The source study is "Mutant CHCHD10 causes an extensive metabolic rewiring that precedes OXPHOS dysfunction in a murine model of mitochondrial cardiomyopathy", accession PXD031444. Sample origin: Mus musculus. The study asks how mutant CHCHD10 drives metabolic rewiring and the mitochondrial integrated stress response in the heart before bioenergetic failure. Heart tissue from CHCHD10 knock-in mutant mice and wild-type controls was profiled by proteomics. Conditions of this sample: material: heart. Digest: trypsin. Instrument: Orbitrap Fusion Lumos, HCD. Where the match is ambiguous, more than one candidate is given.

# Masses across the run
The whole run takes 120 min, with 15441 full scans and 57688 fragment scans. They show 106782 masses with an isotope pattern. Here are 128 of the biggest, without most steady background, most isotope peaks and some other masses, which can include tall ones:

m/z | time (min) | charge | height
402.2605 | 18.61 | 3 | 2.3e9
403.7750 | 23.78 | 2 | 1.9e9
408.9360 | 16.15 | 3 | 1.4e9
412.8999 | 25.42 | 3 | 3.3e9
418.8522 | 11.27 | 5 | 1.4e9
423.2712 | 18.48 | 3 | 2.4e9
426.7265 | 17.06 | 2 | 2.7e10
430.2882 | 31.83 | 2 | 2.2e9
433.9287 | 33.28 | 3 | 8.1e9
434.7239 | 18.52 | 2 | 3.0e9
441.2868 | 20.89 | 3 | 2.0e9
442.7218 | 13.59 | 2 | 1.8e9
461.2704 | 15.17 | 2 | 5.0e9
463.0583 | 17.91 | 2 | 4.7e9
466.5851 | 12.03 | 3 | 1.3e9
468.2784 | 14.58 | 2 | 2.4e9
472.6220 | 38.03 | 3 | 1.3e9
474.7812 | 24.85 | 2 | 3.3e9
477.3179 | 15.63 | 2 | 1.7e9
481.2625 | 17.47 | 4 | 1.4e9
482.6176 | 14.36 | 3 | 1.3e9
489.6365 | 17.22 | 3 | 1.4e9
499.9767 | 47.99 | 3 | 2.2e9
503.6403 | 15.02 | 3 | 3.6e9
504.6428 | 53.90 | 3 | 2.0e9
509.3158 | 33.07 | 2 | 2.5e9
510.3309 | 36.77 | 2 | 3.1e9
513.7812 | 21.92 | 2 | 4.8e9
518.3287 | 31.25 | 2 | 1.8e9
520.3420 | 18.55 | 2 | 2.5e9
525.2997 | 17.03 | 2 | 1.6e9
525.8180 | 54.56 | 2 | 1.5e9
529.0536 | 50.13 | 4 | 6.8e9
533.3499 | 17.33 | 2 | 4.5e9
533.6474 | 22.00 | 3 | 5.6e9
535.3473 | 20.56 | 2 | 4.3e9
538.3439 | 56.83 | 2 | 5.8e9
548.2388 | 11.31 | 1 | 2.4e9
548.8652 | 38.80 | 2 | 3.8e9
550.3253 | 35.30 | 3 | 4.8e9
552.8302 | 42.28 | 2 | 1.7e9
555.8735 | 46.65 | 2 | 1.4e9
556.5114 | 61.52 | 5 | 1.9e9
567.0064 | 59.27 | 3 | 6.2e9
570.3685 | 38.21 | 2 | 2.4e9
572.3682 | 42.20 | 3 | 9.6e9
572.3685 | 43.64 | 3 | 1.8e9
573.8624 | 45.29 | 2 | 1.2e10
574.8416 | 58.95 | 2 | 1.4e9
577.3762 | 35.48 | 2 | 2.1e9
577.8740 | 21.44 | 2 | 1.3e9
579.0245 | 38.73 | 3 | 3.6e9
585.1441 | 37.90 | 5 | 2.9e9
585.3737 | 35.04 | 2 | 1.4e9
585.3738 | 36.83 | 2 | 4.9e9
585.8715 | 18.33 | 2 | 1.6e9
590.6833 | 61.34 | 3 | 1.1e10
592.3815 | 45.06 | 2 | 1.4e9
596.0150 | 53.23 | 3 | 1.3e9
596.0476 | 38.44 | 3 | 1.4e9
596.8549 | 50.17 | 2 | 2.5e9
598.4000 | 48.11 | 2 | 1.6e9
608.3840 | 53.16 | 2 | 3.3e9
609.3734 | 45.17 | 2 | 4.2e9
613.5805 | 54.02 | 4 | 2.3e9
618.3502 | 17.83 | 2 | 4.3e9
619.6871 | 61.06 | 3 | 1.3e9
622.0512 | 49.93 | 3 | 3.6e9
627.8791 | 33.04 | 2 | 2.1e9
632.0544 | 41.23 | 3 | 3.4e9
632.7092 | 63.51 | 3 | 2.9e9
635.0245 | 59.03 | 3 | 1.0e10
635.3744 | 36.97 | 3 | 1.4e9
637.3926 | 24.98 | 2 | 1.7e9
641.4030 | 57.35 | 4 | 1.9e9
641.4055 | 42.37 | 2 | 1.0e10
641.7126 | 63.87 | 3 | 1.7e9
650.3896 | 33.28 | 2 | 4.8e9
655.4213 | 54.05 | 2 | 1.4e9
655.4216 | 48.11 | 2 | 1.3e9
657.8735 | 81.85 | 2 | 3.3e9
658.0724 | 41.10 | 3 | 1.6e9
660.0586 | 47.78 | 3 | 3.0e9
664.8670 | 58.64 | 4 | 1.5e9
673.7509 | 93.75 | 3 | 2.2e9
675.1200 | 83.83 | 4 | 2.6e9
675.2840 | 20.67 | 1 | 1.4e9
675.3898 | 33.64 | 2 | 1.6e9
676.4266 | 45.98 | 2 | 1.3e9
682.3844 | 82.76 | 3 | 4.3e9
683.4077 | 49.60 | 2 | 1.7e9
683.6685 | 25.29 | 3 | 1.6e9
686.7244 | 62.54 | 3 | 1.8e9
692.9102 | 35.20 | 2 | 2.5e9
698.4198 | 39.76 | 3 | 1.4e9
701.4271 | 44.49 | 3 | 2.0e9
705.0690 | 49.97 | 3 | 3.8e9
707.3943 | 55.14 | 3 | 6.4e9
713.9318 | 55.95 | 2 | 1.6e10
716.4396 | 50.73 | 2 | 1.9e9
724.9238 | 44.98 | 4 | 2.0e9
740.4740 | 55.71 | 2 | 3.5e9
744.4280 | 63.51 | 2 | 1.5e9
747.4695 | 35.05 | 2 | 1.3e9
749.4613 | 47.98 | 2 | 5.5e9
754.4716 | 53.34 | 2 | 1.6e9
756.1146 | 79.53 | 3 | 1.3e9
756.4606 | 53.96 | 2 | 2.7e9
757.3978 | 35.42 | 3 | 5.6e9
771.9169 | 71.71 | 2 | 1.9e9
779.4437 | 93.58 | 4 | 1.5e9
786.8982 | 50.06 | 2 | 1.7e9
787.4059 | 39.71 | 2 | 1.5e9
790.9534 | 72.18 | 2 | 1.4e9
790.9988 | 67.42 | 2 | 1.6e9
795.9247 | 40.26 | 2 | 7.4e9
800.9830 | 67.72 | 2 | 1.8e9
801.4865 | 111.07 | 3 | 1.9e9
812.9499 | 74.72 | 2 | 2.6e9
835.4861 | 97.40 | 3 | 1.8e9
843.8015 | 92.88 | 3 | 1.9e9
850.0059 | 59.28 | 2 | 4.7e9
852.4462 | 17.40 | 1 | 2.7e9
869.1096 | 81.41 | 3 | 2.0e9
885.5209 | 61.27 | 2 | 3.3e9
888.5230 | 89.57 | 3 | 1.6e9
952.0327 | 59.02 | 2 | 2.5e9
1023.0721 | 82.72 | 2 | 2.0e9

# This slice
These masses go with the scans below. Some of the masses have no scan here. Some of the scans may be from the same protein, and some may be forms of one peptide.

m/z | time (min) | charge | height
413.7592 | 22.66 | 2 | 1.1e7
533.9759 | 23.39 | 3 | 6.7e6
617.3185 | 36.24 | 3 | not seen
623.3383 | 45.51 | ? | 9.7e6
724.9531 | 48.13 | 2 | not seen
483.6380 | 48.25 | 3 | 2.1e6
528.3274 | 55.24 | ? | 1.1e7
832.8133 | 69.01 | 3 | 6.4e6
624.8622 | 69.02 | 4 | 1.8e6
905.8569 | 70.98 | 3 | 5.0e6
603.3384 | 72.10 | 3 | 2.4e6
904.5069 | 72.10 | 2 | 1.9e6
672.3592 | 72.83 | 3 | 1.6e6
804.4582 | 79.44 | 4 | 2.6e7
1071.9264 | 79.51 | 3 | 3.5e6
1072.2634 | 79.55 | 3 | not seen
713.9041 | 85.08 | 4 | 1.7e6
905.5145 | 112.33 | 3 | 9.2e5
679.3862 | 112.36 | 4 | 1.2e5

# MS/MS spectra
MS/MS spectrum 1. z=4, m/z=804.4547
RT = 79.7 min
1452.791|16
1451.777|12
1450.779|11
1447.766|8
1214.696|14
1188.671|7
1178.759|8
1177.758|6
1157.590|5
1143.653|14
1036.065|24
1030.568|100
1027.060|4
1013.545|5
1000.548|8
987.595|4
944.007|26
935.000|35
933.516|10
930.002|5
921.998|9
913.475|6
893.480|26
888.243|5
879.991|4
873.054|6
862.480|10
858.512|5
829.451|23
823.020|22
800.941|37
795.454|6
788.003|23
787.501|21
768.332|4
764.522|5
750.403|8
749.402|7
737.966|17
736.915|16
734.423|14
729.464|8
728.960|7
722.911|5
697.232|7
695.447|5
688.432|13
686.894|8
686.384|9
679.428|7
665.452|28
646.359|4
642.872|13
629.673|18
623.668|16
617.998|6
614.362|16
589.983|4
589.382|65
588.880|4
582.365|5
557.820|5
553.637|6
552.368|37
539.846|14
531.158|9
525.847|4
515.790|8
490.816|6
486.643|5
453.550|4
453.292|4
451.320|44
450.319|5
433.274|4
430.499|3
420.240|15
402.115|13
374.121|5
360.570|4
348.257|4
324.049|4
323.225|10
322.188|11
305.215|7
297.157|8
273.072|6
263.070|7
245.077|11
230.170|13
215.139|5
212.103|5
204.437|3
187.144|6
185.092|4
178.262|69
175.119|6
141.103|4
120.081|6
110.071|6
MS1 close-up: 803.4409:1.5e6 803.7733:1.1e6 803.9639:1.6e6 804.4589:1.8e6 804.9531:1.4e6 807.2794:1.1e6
Assignment: [TMTpro]-QTVNRGPGLGSTQGQTIALPAQGLIEFR with an M+1 precursor
Match confidence: probable
Fragment matches: 1030.568 (y_9), 800.941 (b_13++), 935.000 (b_16-H2O++), 893.480 (b_15++), 944.007 (b_16++), 1036.065 (b_18++), 829.451 (b_14++), 736.915 (b_12++), 614.362 (b_9++), 734.423 (y_6), 1214.696 (y_11), 1143.653 (y_10), 642.872 (b_10++), 322.188 (y_2), 933.516 (y_8), 862.480 (y_7), 686.384 (b_11++), 1000.548 (b_17++), 515.790 (y_9++), 297.157 (internal-PAQ), 305.215 (intact tag), 175.119 (y_1), 120.081 (Imm-F), 1013.545 (y_9-NH3), 557.820 (b_8++), 212.103 (internal-GPG), 433.274 (b_1), 1027.060 (b_18-H2O++)

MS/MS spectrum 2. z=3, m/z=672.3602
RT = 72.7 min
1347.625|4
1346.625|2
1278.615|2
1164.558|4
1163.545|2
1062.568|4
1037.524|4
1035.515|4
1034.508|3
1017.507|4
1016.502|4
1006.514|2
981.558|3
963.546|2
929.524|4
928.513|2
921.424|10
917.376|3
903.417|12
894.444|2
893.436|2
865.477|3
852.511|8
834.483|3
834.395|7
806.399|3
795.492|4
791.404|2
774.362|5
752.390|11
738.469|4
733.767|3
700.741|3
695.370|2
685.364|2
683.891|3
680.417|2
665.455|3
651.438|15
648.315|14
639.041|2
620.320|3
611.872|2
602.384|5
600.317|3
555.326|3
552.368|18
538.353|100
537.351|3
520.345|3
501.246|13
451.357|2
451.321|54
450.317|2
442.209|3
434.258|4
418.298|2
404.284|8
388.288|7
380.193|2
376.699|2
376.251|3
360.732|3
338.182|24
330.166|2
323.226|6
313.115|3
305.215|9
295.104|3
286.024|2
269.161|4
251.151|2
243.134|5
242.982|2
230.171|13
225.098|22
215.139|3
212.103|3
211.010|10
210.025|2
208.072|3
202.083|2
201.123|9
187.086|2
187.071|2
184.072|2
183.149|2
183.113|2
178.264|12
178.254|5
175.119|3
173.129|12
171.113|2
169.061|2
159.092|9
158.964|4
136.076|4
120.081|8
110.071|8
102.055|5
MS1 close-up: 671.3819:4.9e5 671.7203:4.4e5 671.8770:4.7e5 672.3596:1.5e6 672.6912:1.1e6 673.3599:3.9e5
Assignment: SHIYFWSLEGGSLSK[TMTpro]
Match confidence: secure
Fragment matches: 538.353 (y_2), 451.321 (y_1), 338.182 (b_3), 225.098 (b_2), 651.438 (y_3), 648.315 (b_5), 501.246 (b_4), 903.417 (b_7-H2O), 173.129 (internal-SL-CO), 921.424 (b_7), 305.215 (intact tag), 201.123 (internal-SL), 159.092 (Imm-W), 852.511 (y_6), 110.071 (Imm-H), 120.081 (Imm-F), 834.395 (b_6), 102.055 (Imm-E), 243.134 (internal-LE), 738.469 (y_4), 1017.507 (b_8-H2O isotope), 136.076 (Imm-Y), 1016.502 (b_8-H2O), 1347.625 (b_12-H2O isotope), 1035.515 (b_8 isotope), 795.492 (y_5), 1034.508 (b_8), 806.399 (a_6), 520.345 (y_2-H2O), 620.320 (a_5), 360.732 (y_4-H2O++), 215.139 (internal-LE-CO), 981.558 (y_7), 184.072 (internal-GGS-H2O), 169.061 (internal-EG-H2O), 1346.625 (b_12-H2O), 963.546 (y_7-H2O), 1006.514 (a_8), 894.444 (a_7 isotope), 251.151 (internal-HI), 183.113 (internal-SL-H2O), 187.071 (internal-EG), 893.436 (a_7), 202.083 (internal-GGS), 1163.545 (b_9), 330.166 (internal-SLE)

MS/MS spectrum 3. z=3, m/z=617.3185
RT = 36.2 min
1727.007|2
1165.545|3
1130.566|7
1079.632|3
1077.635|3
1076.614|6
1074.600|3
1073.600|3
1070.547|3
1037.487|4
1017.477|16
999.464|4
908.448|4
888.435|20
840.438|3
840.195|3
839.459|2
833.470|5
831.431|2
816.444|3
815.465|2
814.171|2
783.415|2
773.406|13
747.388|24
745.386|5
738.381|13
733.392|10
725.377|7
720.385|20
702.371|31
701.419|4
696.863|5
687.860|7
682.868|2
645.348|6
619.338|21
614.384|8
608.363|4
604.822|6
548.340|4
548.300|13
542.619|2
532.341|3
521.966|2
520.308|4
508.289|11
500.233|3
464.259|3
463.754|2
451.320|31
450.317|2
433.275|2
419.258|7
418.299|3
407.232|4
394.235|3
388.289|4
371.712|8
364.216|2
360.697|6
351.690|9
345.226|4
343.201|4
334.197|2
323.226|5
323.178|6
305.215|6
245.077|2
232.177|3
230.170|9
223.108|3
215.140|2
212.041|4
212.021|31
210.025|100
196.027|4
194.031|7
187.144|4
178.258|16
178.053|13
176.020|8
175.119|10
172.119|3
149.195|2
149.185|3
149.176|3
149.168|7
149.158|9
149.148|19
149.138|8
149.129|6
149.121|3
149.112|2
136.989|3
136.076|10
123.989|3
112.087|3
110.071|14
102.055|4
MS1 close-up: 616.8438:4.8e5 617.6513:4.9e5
Assignment: none found

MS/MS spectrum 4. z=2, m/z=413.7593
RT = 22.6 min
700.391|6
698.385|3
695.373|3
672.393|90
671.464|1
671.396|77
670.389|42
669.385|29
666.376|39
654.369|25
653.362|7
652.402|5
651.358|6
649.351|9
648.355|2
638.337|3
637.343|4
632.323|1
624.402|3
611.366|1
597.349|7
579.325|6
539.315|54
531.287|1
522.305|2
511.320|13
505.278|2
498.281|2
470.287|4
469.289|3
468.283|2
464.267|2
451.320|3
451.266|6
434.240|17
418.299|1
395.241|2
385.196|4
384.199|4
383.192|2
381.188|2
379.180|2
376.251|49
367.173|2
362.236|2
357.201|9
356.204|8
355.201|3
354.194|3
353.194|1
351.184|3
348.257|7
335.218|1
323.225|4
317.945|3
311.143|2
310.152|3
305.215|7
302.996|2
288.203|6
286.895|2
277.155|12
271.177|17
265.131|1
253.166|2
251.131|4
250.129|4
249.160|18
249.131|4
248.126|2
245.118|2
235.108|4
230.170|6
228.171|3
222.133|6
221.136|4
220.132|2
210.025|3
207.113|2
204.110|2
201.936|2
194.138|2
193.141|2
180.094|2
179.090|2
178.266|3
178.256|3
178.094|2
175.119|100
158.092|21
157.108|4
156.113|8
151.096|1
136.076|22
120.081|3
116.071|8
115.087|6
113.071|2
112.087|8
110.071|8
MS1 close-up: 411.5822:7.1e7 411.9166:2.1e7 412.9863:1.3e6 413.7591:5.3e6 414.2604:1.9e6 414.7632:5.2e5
Assignment: unknown

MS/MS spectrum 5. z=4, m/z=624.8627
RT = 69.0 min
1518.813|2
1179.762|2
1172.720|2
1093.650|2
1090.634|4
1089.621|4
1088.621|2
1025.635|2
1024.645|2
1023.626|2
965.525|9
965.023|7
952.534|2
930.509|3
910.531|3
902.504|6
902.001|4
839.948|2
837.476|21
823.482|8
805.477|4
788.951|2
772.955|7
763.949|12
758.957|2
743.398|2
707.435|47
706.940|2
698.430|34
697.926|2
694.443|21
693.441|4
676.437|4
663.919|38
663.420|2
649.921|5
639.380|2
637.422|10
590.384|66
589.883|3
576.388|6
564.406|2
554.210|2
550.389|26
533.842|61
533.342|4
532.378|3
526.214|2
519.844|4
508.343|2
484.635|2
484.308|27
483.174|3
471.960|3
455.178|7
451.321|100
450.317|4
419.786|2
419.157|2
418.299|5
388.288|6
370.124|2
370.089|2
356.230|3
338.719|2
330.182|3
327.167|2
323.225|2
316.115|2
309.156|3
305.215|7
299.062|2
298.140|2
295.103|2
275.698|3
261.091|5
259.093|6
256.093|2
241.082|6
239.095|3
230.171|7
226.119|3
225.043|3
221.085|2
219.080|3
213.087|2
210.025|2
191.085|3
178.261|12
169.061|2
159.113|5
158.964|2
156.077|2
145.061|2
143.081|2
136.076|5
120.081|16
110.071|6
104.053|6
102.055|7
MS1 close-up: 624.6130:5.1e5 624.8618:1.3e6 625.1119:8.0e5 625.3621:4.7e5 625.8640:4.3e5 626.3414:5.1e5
Assignment: [TMTpro]-TK[TMTpro]EVIFSMEEGSVK[TMTpro]
Match confidence: secure
Fragment matches: 451.321 (y_1), 590.384 (b_5++), 533.842 (b_4++), 707.435 (b_7++), 663.919 (b_6++), 698.430 (b_7-H2O++), 484.308 (b_3++), 550.389 (y_2), 837.476 (b_9++), 694.443 (y_4), 120.081 (Imm-F), 763.949 (b_8-H2O++), 637.422 (y_3), 965.525 (b_12-H2O++ isotope), 823.482 (y_5), 102.055 (Imm-E), 305.215 (intact tag), 772.955 (b_8++), 965.023 (b_12-H2O++), 104.053 (Imm-M), 241.082 (internal-EE-H2O), 259.093 (internal-EE), 902.504 (b_10++ isotope), 261.091 (internal-ME), 676.437 (y_4-H2O), 902.001 (b_10++), 805.477 (y_5-H2O), 275.698 (y_2++), 191.085 (internal-SM-CO), 532.378 (y_2-H2O), 930.509 (b_11++), 219.080 (internal-SM), 338.719 (y_4-H2O++), 952.534 (y_6), 419.786 (b_2++), 316.115 (internal-EEG), 1179.762 (b_5), 145.061 (internal-GS)

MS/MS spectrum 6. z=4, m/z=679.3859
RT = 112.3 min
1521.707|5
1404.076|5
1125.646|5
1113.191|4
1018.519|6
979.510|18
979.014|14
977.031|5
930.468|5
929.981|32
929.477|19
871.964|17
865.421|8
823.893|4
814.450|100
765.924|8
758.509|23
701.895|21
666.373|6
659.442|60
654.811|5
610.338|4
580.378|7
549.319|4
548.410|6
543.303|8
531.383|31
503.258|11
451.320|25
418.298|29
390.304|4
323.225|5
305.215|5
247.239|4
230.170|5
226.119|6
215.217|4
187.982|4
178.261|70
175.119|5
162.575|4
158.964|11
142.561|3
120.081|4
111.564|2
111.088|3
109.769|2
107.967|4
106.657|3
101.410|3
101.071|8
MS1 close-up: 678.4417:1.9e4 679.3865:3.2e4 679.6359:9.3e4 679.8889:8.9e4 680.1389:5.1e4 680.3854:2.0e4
Assignment: [TMTpro]-LLQVVDDPQALAIFLRDEQAR
Match confidence: secure
Fragment matches: 814.450 (y_14++), 659.442 (b_3), 929.981 (y_16++ isotope), 531.383 (b_2), 418.298 (b_1), 758.509 (b_4), 701.895 (y_12++), 929.477 (y_16++), 979.510 (y_17++ isotope), 871.964 (y_15++), 979.014 (y_17++), 503.258 (y_4), 101.071 (Imm-Q), 543.303 (y_14+++), 765.924 (y_13++), 226.119 (internal-PQ), 666.373 (y_11++), 175.119 (y_1), 305.215 (intact tag), 390.304 (a_1), 120.081 (Imm-F)

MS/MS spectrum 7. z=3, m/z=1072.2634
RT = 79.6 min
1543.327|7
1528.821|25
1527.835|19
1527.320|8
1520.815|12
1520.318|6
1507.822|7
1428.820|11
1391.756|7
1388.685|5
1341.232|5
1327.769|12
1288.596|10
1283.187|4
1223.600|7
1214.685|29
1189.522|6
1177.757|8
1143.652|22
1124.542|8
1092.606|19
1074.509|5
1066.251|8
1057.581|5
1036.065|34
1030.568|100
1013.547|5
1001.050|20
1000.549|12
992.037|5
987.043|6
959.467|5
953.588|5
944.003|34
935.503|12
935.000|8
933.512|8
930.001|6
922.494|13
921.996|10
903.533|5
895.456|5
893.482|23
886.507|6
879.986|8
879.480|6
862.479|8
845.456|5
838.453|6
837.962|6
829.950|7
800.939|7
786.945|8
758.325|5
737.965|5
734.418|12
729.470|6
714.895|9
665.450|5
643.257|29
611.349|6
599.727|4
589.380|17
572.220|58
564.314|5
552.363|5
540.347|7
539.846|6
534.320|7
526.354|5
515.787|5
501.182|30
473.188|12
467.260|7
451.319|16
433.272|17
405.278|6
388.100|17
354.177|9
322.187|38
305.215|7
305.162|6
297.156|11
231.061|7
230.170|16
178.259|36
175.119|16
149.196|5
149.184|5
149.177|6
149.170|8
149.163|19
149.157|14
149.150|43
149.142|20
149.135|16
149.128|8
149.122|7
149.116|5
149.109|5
Assignment: [TMTpro]-QTVNRGPGLGSTQGQTIALPAQGLIEFR with an M+1 precursor
Match confidence: secure
Fragment matches: 1030.568 (y_9), 322.187 (y_2), 944.003 (b_16++), 1036.065 (b_18++), 1214.685 (y_11), 893.482 (b_15++), 1143.652 (y_10), 1001.050 (b_17++ isotope), 1092.606 (b_19++), 433.272 (b_1), 175.119 (y_1), 1520.815 (b_27++ isotope), 734.418 (y_6), 1327.769 (y_12), 1000.549 (b_17++), 935.503 (b_16-H2O++ isotope), 1428.820 (y_13), 297.156 (internal-PAQ), 354.177 (internal-PAQG), 935.000 (b_16-H2O++), 933.512 (y_8), 862.479 (y_7), 1066.251 (parent-NH3+++), 467.260 (y_8++), 534.320 (b_2), 305.215 (intact tag), 800.939 (b_13++), 886.507 (b_5-NH3), 405.278 (a_1), 305.162 (y_2-NH3), 1520.318 (b_27++), 1013.547 (y_9-NH3), 564.314 (y_4), 515.787 (y_9++), 845.456 (y_7-NH3), 992.037 (b_17-NH3++), 903.533 (b_5)

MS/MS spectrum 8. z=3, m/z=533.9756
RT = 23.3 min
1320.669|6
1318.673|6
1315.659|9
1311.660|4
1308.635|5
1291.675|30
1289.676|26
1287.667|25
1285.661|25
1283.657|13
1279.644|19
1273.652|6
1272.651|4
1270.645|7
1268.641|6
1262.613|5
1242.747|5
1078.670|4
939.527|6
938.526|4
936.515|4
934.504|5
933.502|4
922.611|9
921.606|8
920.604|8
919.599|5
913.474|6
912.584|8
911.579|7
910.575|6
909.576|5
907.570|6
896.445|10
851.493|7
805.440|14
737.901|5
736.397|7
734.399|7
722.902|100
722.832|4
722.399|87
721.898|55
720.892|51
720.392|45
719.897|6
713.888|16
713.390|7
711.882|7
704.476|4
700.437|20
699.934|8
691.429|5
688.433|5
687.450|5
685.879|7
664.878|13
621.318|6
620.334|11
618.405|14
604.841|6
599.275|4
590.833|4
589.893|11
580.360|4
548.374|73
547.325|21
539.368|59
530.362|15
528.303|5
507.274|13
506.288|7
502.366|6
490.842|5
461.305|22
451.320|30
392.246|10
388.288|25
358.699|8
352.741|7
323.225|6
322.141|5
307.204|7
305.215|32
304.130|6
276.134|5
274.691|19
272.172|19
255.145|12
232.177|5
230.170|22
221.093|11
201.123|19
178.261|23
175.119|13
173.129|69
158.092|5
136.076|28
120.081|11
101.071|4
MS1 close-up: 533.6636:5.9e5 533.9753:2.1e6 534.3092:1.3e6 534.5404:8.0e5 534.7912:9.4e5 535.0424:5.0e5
Assignment: unassigned

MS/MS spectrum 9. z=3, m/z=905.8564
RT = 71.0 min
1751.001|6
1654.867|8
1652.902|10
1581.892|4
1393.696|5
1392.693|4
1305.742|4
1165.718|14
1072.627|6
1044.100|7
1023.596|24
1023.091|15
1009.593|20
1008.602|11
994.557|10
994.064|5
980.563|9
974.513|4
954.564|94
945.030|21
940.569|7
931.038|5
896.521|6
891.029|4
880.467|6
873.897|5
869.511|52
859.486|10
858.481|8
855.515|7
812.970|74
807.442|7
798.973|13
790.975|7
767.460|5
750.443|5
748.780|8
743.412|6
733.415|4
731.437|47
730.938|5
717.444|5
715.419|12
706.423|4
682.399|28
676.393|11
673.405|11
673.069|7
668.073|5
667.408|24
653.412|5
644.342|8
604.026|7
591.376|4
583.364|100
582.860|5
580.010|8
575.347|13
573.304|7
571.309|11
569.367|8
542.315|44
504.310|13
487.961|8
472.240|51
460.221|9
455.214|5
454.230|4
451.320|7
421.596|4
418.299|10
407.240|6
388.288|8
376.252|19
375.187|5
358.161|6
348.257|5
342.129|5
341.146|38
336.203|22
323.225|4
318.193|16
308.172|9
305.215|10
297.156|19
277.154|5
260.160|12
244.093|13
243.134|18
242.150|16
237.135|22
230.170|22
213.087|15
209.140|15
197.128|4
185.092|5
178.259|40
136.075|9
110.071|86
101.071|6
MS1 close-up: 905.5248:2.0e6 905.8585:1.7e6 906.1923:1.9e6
Assignment: unknown

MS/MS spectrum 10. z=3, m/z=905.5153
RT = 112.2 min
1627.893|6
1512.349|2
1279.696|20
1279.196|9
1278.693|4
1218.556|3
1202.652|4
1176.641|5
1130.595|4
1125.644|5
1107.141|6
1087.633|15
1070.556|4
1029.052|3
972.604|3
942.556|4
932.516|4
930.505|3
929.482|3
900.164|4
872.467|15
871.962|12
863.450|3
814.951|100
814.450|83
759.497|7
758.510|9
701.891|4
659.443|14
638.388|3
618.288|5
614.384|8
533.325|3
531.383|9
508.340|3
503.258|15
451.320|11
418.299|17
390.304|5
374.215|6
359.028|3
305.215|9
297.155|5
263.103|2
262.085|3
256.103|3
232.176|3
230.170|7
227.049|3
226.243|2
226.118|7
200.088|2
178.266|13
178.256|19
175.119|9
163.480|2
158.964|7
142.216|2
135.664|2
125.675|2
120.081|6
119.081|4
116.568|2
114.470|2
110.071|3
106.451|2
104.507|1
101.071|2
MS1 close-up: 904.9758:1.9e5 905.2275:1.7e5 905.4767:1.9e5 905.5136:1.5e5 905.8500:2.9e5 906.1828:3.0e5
The same neutral mass as scan 6, at another charge and at about the same time. Shared peaks include that scan's b_3, b_4, y_1, y_4, y_12++, y_14++, y_15++ and y_16++.
Assignment: [TMTpro]-LLQVVDDPQALAIFLRDEQAR
Match confidence: secure
Fragment matches: 814.951 (y_14++ isotope), 814.450 (y_14++), 418.299 (b_1), 503.258 (y_4), 872.467 (y_15++ isotope), 1087.633 (b_7), 659.443 (b_3), 871.962 (y_15++), 758.510 (b_4), 531.383 (b_2), 175.119 (y_1), 305.215 (intact tag), 1627.893 (y_14), 120.081 (Imm-F), 374.215 (y_3), 297.155 (internal-PQA), 618.288 (y_5), 390.304 (a_1), 1130.595 (y_9-NH3), 701.891 (y_12++), 929.482 (y_16++), 863.450 (y_15-NH3++), 972.604 (b_6), 101.071 (Imm-Q)

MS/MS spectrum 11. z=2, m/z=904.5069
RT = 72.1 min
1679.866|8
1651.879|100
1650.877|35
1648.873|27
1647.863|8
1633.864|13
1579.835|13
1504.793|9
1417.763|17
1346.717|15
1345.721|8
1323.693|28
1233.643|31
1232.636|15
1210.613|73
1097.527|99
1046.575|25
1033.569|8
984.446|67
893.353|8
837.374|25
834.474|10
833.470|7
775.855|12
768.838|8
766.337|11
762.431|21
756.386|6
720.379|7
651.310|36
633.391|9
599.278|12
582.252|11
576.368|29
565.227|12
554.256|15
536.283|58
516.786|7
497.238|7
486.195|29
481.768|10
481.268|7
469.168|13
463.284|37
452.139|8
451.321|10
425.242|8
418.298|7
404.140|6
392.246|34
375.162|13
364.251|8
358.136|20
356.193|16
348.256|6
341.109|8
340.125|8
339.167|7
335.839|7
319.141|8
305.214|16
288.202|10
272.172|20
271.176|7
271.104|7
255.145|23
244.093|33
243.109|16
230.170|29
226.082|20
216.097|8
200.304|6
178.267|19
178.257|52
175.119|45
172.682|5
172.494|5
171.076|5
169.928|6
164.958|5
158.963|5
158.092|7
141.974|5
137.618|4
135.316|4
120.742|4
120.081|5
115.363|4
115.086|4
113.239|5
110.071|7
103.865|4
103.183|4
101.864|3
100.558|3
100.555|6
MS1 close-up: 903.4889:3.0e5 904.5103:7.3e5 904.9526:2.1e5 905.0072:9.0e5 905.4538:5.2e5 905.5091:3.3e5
Assignment: [TMTpro]-SALGEAAGAAGFNVLR
Match confidence: secure
Fragment matches: 175.119 (y_1), 463.284 (b_2), 392.246 (b_1), 576.368 (b_3), 1046.575 (y_11), 762.431 (b_5), 305.214 (intact tag), 1232.636 (y_13), 288.202 (y_2), 633.391 (b_4), 1345.721 (y_14), 364.251 (a_1), 833.470 (b_6), 271.176 (y_2-NH3), 158.092 (y_1-NH3), 120.081 (Imm-F)

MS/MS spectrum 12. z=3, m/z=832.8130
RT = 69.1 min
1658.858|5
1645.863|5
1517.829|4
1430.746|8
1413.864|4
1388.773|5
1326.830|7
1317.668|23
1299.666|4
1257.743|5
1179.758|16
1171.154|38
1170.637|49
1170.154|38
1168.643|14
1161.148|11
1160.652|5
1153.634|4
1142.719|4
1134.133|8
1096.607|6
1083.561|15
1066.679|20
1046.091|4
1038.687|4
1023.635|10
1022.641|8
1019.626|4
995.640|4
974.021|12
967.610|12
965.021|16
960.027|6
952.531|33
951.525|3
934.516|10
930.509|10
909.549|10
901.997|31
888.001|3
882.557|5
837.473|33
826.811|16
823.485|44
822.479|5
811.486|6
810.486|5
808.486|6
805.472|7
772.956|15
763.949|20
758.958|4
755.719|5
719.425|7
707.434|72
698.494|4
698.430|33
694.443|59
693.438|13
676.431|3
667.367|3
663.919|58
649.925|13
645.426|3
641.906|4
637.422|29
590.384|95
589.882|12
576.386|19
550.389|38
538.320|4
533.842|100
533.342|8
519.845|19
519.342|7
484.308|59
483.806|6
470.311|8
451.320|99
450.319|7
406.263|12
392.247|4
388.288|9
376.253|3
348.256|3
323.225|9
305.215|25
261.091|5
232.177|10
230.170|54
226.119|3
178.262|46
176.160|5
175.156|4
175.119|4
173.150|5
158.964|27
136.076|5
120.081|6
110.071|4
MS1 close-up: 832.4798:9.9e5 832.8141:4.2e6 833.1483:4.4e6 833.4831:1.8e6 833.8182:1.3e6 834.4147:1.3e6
The same neutral mass as scan 5, in a different charge state and at about the same time. Recurring here: that scan's b_10++, b_11++, y_1, y_2, y_3, y_4, y_5 and y_6.
Assignment: [TMTpro]-TK[TMTpro]EVIFSMEEGSVK[TMTpro]
Match confidence: secure
Fragment matches: 533.842 (b_4++), 451.320 (y_1), 590.384 (b_5++), 707.434 (b_7++), 694.443 (y_4), 484.308 (b_3++), 663.919 (b_6++), 823.485 (y_5), 550.389 (y_2), 952.531 (y_6), 698.430 (b_7-H2O++), 837.473 (b_9++), 901.997 (b_10++), 637.422 (y_3), 305.215 (intact tag), 1317.668 (y_9), 763.949 (b_8-H2O++), 1066.679 (b_4), 826.811 (parent-H2O+++), 1179.758 (b_5), 965.021 (b_12-H2O++), 1083.561 (y_7), 772.956 (b_8++), 967.610 (b_3), 974.021 (b_12++), 406.263 (b_1), 934.516 (y_6-H2O), 930.509 (b_11++), 1430.746 (y_10), 805.472 (y_5-H2O), 1326.830 (b_6), 120.081 (Imm-F), 261.091 (internal-ME), 1658.858 (y_12), 1413.864 (b_7), 1038.687 (a_4), 1046.091 (y_13++), 1299.666 (y_9-H2O), 676.431 (y_4-H2O)

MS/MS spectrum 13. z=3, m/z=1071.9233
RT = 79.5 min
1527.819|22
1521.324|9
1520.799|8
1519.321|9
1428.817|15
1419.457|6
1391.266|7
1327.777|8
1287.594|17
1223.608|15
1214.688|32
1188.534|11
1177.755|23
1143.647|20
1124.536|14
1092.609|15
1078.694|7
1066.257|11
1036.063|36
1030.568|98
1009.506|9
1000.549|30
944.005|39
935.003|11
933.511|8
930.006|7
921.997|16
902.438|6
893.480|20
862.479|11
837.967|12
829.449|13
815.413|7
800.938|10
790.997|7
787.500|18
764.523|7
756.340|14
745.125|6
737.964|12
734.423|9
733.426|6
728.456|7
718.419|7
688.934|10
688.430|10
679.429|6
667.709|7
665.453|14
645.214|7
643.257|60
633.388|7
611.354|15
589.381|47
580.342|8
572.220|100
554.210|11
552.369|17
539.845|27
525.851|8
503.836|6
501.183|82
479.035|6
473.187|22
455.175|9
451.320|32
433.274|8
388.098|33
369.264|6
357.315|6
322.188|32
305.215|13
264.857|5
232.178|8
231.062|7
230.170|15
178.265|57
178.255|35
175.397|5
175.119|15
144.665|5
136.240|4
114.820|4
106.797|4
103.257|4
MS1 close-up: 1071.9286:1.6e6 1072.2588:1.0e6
Assignment: [TMTpro]-QTVNRGPGLGSTQGQTIALPAQGLIEFR
Match confidence: probable
Fragment matches: 1030.568 (y_9), 944.005 (b_16++), 1036.063 (b_18++), 1214.688 (y_11), 322.188 (y_2), 1000.549 (b_17++), 893.480 (b_15++), 1143.647 (y_10), 921.997 (y_17++), 1092.609 (b_19++), 175.119 (y_1), 1428.817 (y_13), 829.449 (b_14++), 305.215 (intact tag), 935.003 (b_16-H2O++), 1066.257 (parent-NH3+++), 862.479 (y_7), 800.938 (b_13++), 734.423 (y_6), 433.274 (b_1), 933.511 (y_8), 580.342 (internal-PAQGLI), 1327.777 (y_12), 633.388 (b_3), 1391.266 (y_27++)

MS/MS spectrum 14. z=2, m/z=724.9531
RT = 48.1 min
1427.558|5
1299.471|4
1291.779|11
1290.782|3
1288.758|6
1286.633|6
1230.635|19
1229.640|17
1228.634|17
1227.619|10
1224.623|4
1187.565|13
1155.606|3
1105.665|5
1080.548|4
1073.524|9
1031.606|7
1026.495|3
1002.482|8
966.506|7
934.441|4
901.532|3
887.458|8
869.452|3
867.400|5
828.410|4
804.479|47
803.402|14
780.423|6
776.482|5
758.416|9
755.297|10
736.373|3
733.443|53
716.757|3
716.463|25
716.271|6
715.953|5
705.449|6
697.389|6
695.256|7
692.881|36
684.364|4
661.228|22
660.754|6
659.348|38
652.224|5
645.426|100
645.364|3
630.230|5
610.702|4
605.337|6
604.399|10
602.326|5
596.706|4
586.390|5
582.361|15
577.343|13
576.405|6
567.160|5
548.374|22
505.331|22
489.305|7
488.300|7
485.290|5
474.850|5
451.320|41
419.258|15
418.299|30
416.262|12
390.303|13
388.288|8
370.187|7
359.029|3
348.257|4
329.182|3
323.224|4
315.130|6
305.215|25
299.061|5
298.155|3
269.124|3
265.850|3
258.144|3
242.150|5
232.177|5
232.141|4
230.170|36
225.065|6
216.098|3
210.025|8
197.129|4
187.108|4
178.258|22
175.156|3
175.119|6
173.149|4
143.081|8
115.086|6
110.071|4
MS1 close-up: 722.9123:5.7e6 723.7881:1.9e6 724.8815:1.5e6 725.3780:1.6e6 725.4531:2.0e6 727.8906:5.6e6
Assignment: [TMTpro]-LSVEAPPK[TMTpro]
Match confidence: secure
Fragment matches: 645.426 (y_3), 733.443 (b_4), 804.479 (b_5), 451.320 (y_1), 418.299 (b_1), 716.463 (y_4), 305.215 (intact tag), 548.374 (y_2), 505.331 (b_2), 390.303 (a_1), 604.399 (b_3), 1031.606 (y_7), 705.449 (a_4), 576.405 (a_3), 586.390 (b_3-H2O), 715.953 (parent-H2O++), 776.482 (a_5), 901.532 (b_6)

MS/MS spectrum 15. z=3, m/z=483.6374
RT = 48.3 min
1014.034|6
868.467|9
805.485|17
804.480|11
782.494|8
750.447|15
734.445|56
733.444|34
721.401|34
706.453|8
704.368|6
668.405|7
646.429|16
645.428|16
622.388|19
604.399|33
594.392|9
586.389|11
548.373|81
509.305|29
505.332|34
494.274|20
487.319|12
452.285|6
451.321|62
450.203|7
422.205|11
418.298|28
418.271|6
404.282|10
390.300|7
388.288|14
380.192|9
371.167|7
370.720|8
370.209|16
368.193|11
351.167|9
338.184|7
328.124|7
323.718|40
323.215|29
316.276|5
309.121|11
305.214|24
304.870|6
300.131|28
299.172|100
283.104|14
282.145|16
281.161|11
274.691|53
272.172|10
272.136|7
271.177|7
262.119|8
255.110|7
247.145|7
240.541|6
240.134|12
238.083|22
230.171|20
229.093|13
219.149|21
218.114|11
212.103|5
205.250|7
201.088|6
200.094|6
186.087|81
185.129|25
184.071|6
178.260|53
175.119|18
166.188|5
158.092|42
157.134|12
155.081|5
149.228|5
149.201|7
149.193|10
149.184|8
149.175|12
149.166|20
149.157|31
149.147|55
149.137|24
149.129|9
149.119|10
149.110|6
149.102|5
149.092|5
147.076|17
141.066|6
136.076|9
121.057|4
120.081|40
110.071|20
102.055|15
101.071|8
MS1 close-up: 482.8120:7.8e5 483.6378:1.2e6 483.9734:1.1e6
The same neutral mass as scan 14, in a different charge state and at about the same time. Recurring here: that scan's b_1, b_2, b_3, b_4, b_5, y_1, y_2 and y_3.
Assignment: [TMTpro]-LSVEAPPK[TMTpro]
Match confidence: secure
Fragment matches: 548.373 (y_2), 451.321 (y_1), 274.691 (y_2++), 505.332 (b_2), 733.444 (b_4), 604.399 (b_3), 323.215 (y_3++), 418.298 (b_1), 305.214 (intact tag), 645.428 (y_3), 102.055 (Imm-E), 487.319 (b_2-H2O), 586.389 (b_3-H2O), 804.480 (b_5), 390.300 (a_1)

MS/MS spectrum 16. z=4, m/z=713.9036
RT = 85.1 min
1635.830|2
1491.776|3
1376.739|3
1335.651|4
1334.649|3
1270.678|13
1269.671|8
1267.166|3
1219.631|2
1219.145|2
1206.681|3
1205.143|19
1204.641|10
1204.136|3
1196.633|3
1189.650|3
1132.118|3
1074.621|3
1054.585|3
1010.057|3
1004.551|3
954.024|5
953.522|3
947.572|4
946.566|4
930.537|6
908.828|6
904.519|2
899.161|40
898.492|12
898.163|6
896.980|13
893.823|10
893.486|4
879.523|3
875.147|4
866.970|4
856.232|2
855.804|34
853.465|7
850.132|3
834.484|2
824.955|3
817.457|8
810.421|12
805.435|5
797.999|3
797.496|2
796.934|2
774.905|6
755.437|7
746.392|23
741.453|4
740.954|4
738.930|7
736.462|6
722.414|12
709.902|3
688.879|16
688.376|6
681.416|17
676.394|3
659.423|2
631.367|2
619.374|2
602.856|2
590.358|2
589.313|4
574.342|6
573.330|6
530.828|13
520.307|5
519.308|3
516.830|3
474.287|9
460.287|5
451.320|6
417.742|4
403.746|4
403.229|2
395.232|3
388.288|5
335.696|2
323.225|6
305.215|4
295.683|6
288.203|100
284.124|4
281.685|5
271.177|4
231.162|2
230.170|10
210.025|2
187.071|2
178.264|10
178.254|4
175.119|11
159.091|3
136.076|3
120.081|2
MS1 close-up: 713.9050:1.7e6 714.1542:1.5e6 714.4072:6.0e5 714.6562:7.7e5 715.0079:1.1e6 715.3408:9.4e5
Assignment: [TMTpro]-REPFLLSGGDDGALK[TMTpro]VWDLR
Match confidence: secure
Fragment matches: 288.203 (y_2), 855.804 (b_18+++), 746.392 (b_11++), 681.416 (y_9++), 688.879 (b_10++), 530.828 (b_6++), 896.980 (y_14++), 722.414 (b_15+++), 810.421 (b_13++), 175.119 (y_1), 474.287 (b_5++), 817.457 (b_17+++), 738.930 (y_10++), 755.437 (b_16+++), 853.465 (y_13++), 574.342 (b_7++), 573.330 (b_2-NH3), 774.905 (b_12++), 930.537 (b_5-NH3), 295.683 (b_2++), 688.376 (y_5), 954.024 (y_15++ isotope), 947.572 (b_5), 417.742 (b_4++), 589.313 (y_4), 866.970 (b_14++), 271.177 (y_2-NH3), 305.215 (intact tag), 1132.118 (y_18++), 953.522 (y_15++), 159.091 (Imm-W), 824.955 (y_12++), 1010.057 (y_16++), 1491.776 (b_11), 1376.739 (b_10), 602.856 (b_8++), 403.229 (y_3), 231.162 (b_1++), 120.081 (Imm-F), 659.423 (a_3), 631.367 (b_9++), 335.696 (b_3-NH3++), 834.484 (b_4), 590.358 (b_2)

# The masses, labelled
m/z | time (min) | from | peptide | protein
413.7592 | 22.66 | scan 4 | unlabelled | -
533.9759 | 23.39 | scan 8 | unlabelled | -
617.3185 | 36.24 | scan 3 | unlabelled | -
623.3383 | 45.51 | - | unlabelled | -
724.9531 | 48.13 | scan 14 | [TMTpro]-LSVEAPPK[TMTpro] | Ist1
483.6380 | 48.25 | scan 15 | [TMTpro]-LSVEAPPK[TMTpro] | Ist1
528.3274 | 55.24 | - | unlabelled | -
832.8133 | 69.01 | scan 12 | [TMTpro]-TK[TMTpro]EVIFSMEEGSVK[TMTpro] | Eml2
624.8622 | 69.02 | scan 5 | [TMTpro]-TK[TMTpro]EVIFSMEEGSVK[TMTpro] | Eml2
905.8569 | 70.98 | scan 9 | unlabelled | -
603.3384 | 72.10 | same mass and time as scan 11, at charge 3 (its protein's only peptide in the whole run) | [TMTpro]-SALGEAAGAAGFNVLR | Hspa14 (rests on one peptide)
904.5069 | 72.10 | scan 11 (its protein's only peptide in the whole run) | [TMTpro]-SALGEAAGAAGFNVLR | Hspa14 (rests on one peptide)
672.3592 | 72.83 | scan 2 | SHIYFWSLEGGSLSK[TMTpro] | Eml2
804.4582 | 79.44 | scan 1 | [TMTpro]-QTVNRGPGLGSTQGQTIALPAQGLIEFR with an M+1 precursor | Pura
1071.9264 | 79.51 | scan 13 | [TMTpro]-QTVNRGPGLGSTQGQTIALPAQGLIEFR | Pura
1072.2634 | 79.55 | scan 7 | [TMTpro]-QTVNRGPGLGSTQGQTIALPAQGLIEFR with an M+1 precursor | Pura
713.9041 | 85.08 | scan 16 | [TMTpro]-REPFLLSGGDDGALK[TMTpro]VWDLR | Grwd1
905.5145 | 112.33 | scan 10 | [TMTpro]-LLQVVDDPQALAIFLRDEQAR | Grwd1
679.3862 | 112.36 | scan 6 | [TMTpro]-LLQVVDDPQALAIFLRDEQAR | Grwd1

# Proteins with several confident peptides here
- Scans 2, 5 and 12: 2 peptides of Echinoderm microtubule-associated protein-like 2 (Eml2, Q7TNG5). These scans cover residues 9-22 and 227-241 of its 649 residues.
- Scans 6, 10 and 16: 2 peptides of Glutamate-rich WD repeat-containing protein 1 (Grwd1, Q810D6). These scans cover residues 183-203 and 319-338 of its 446 residues.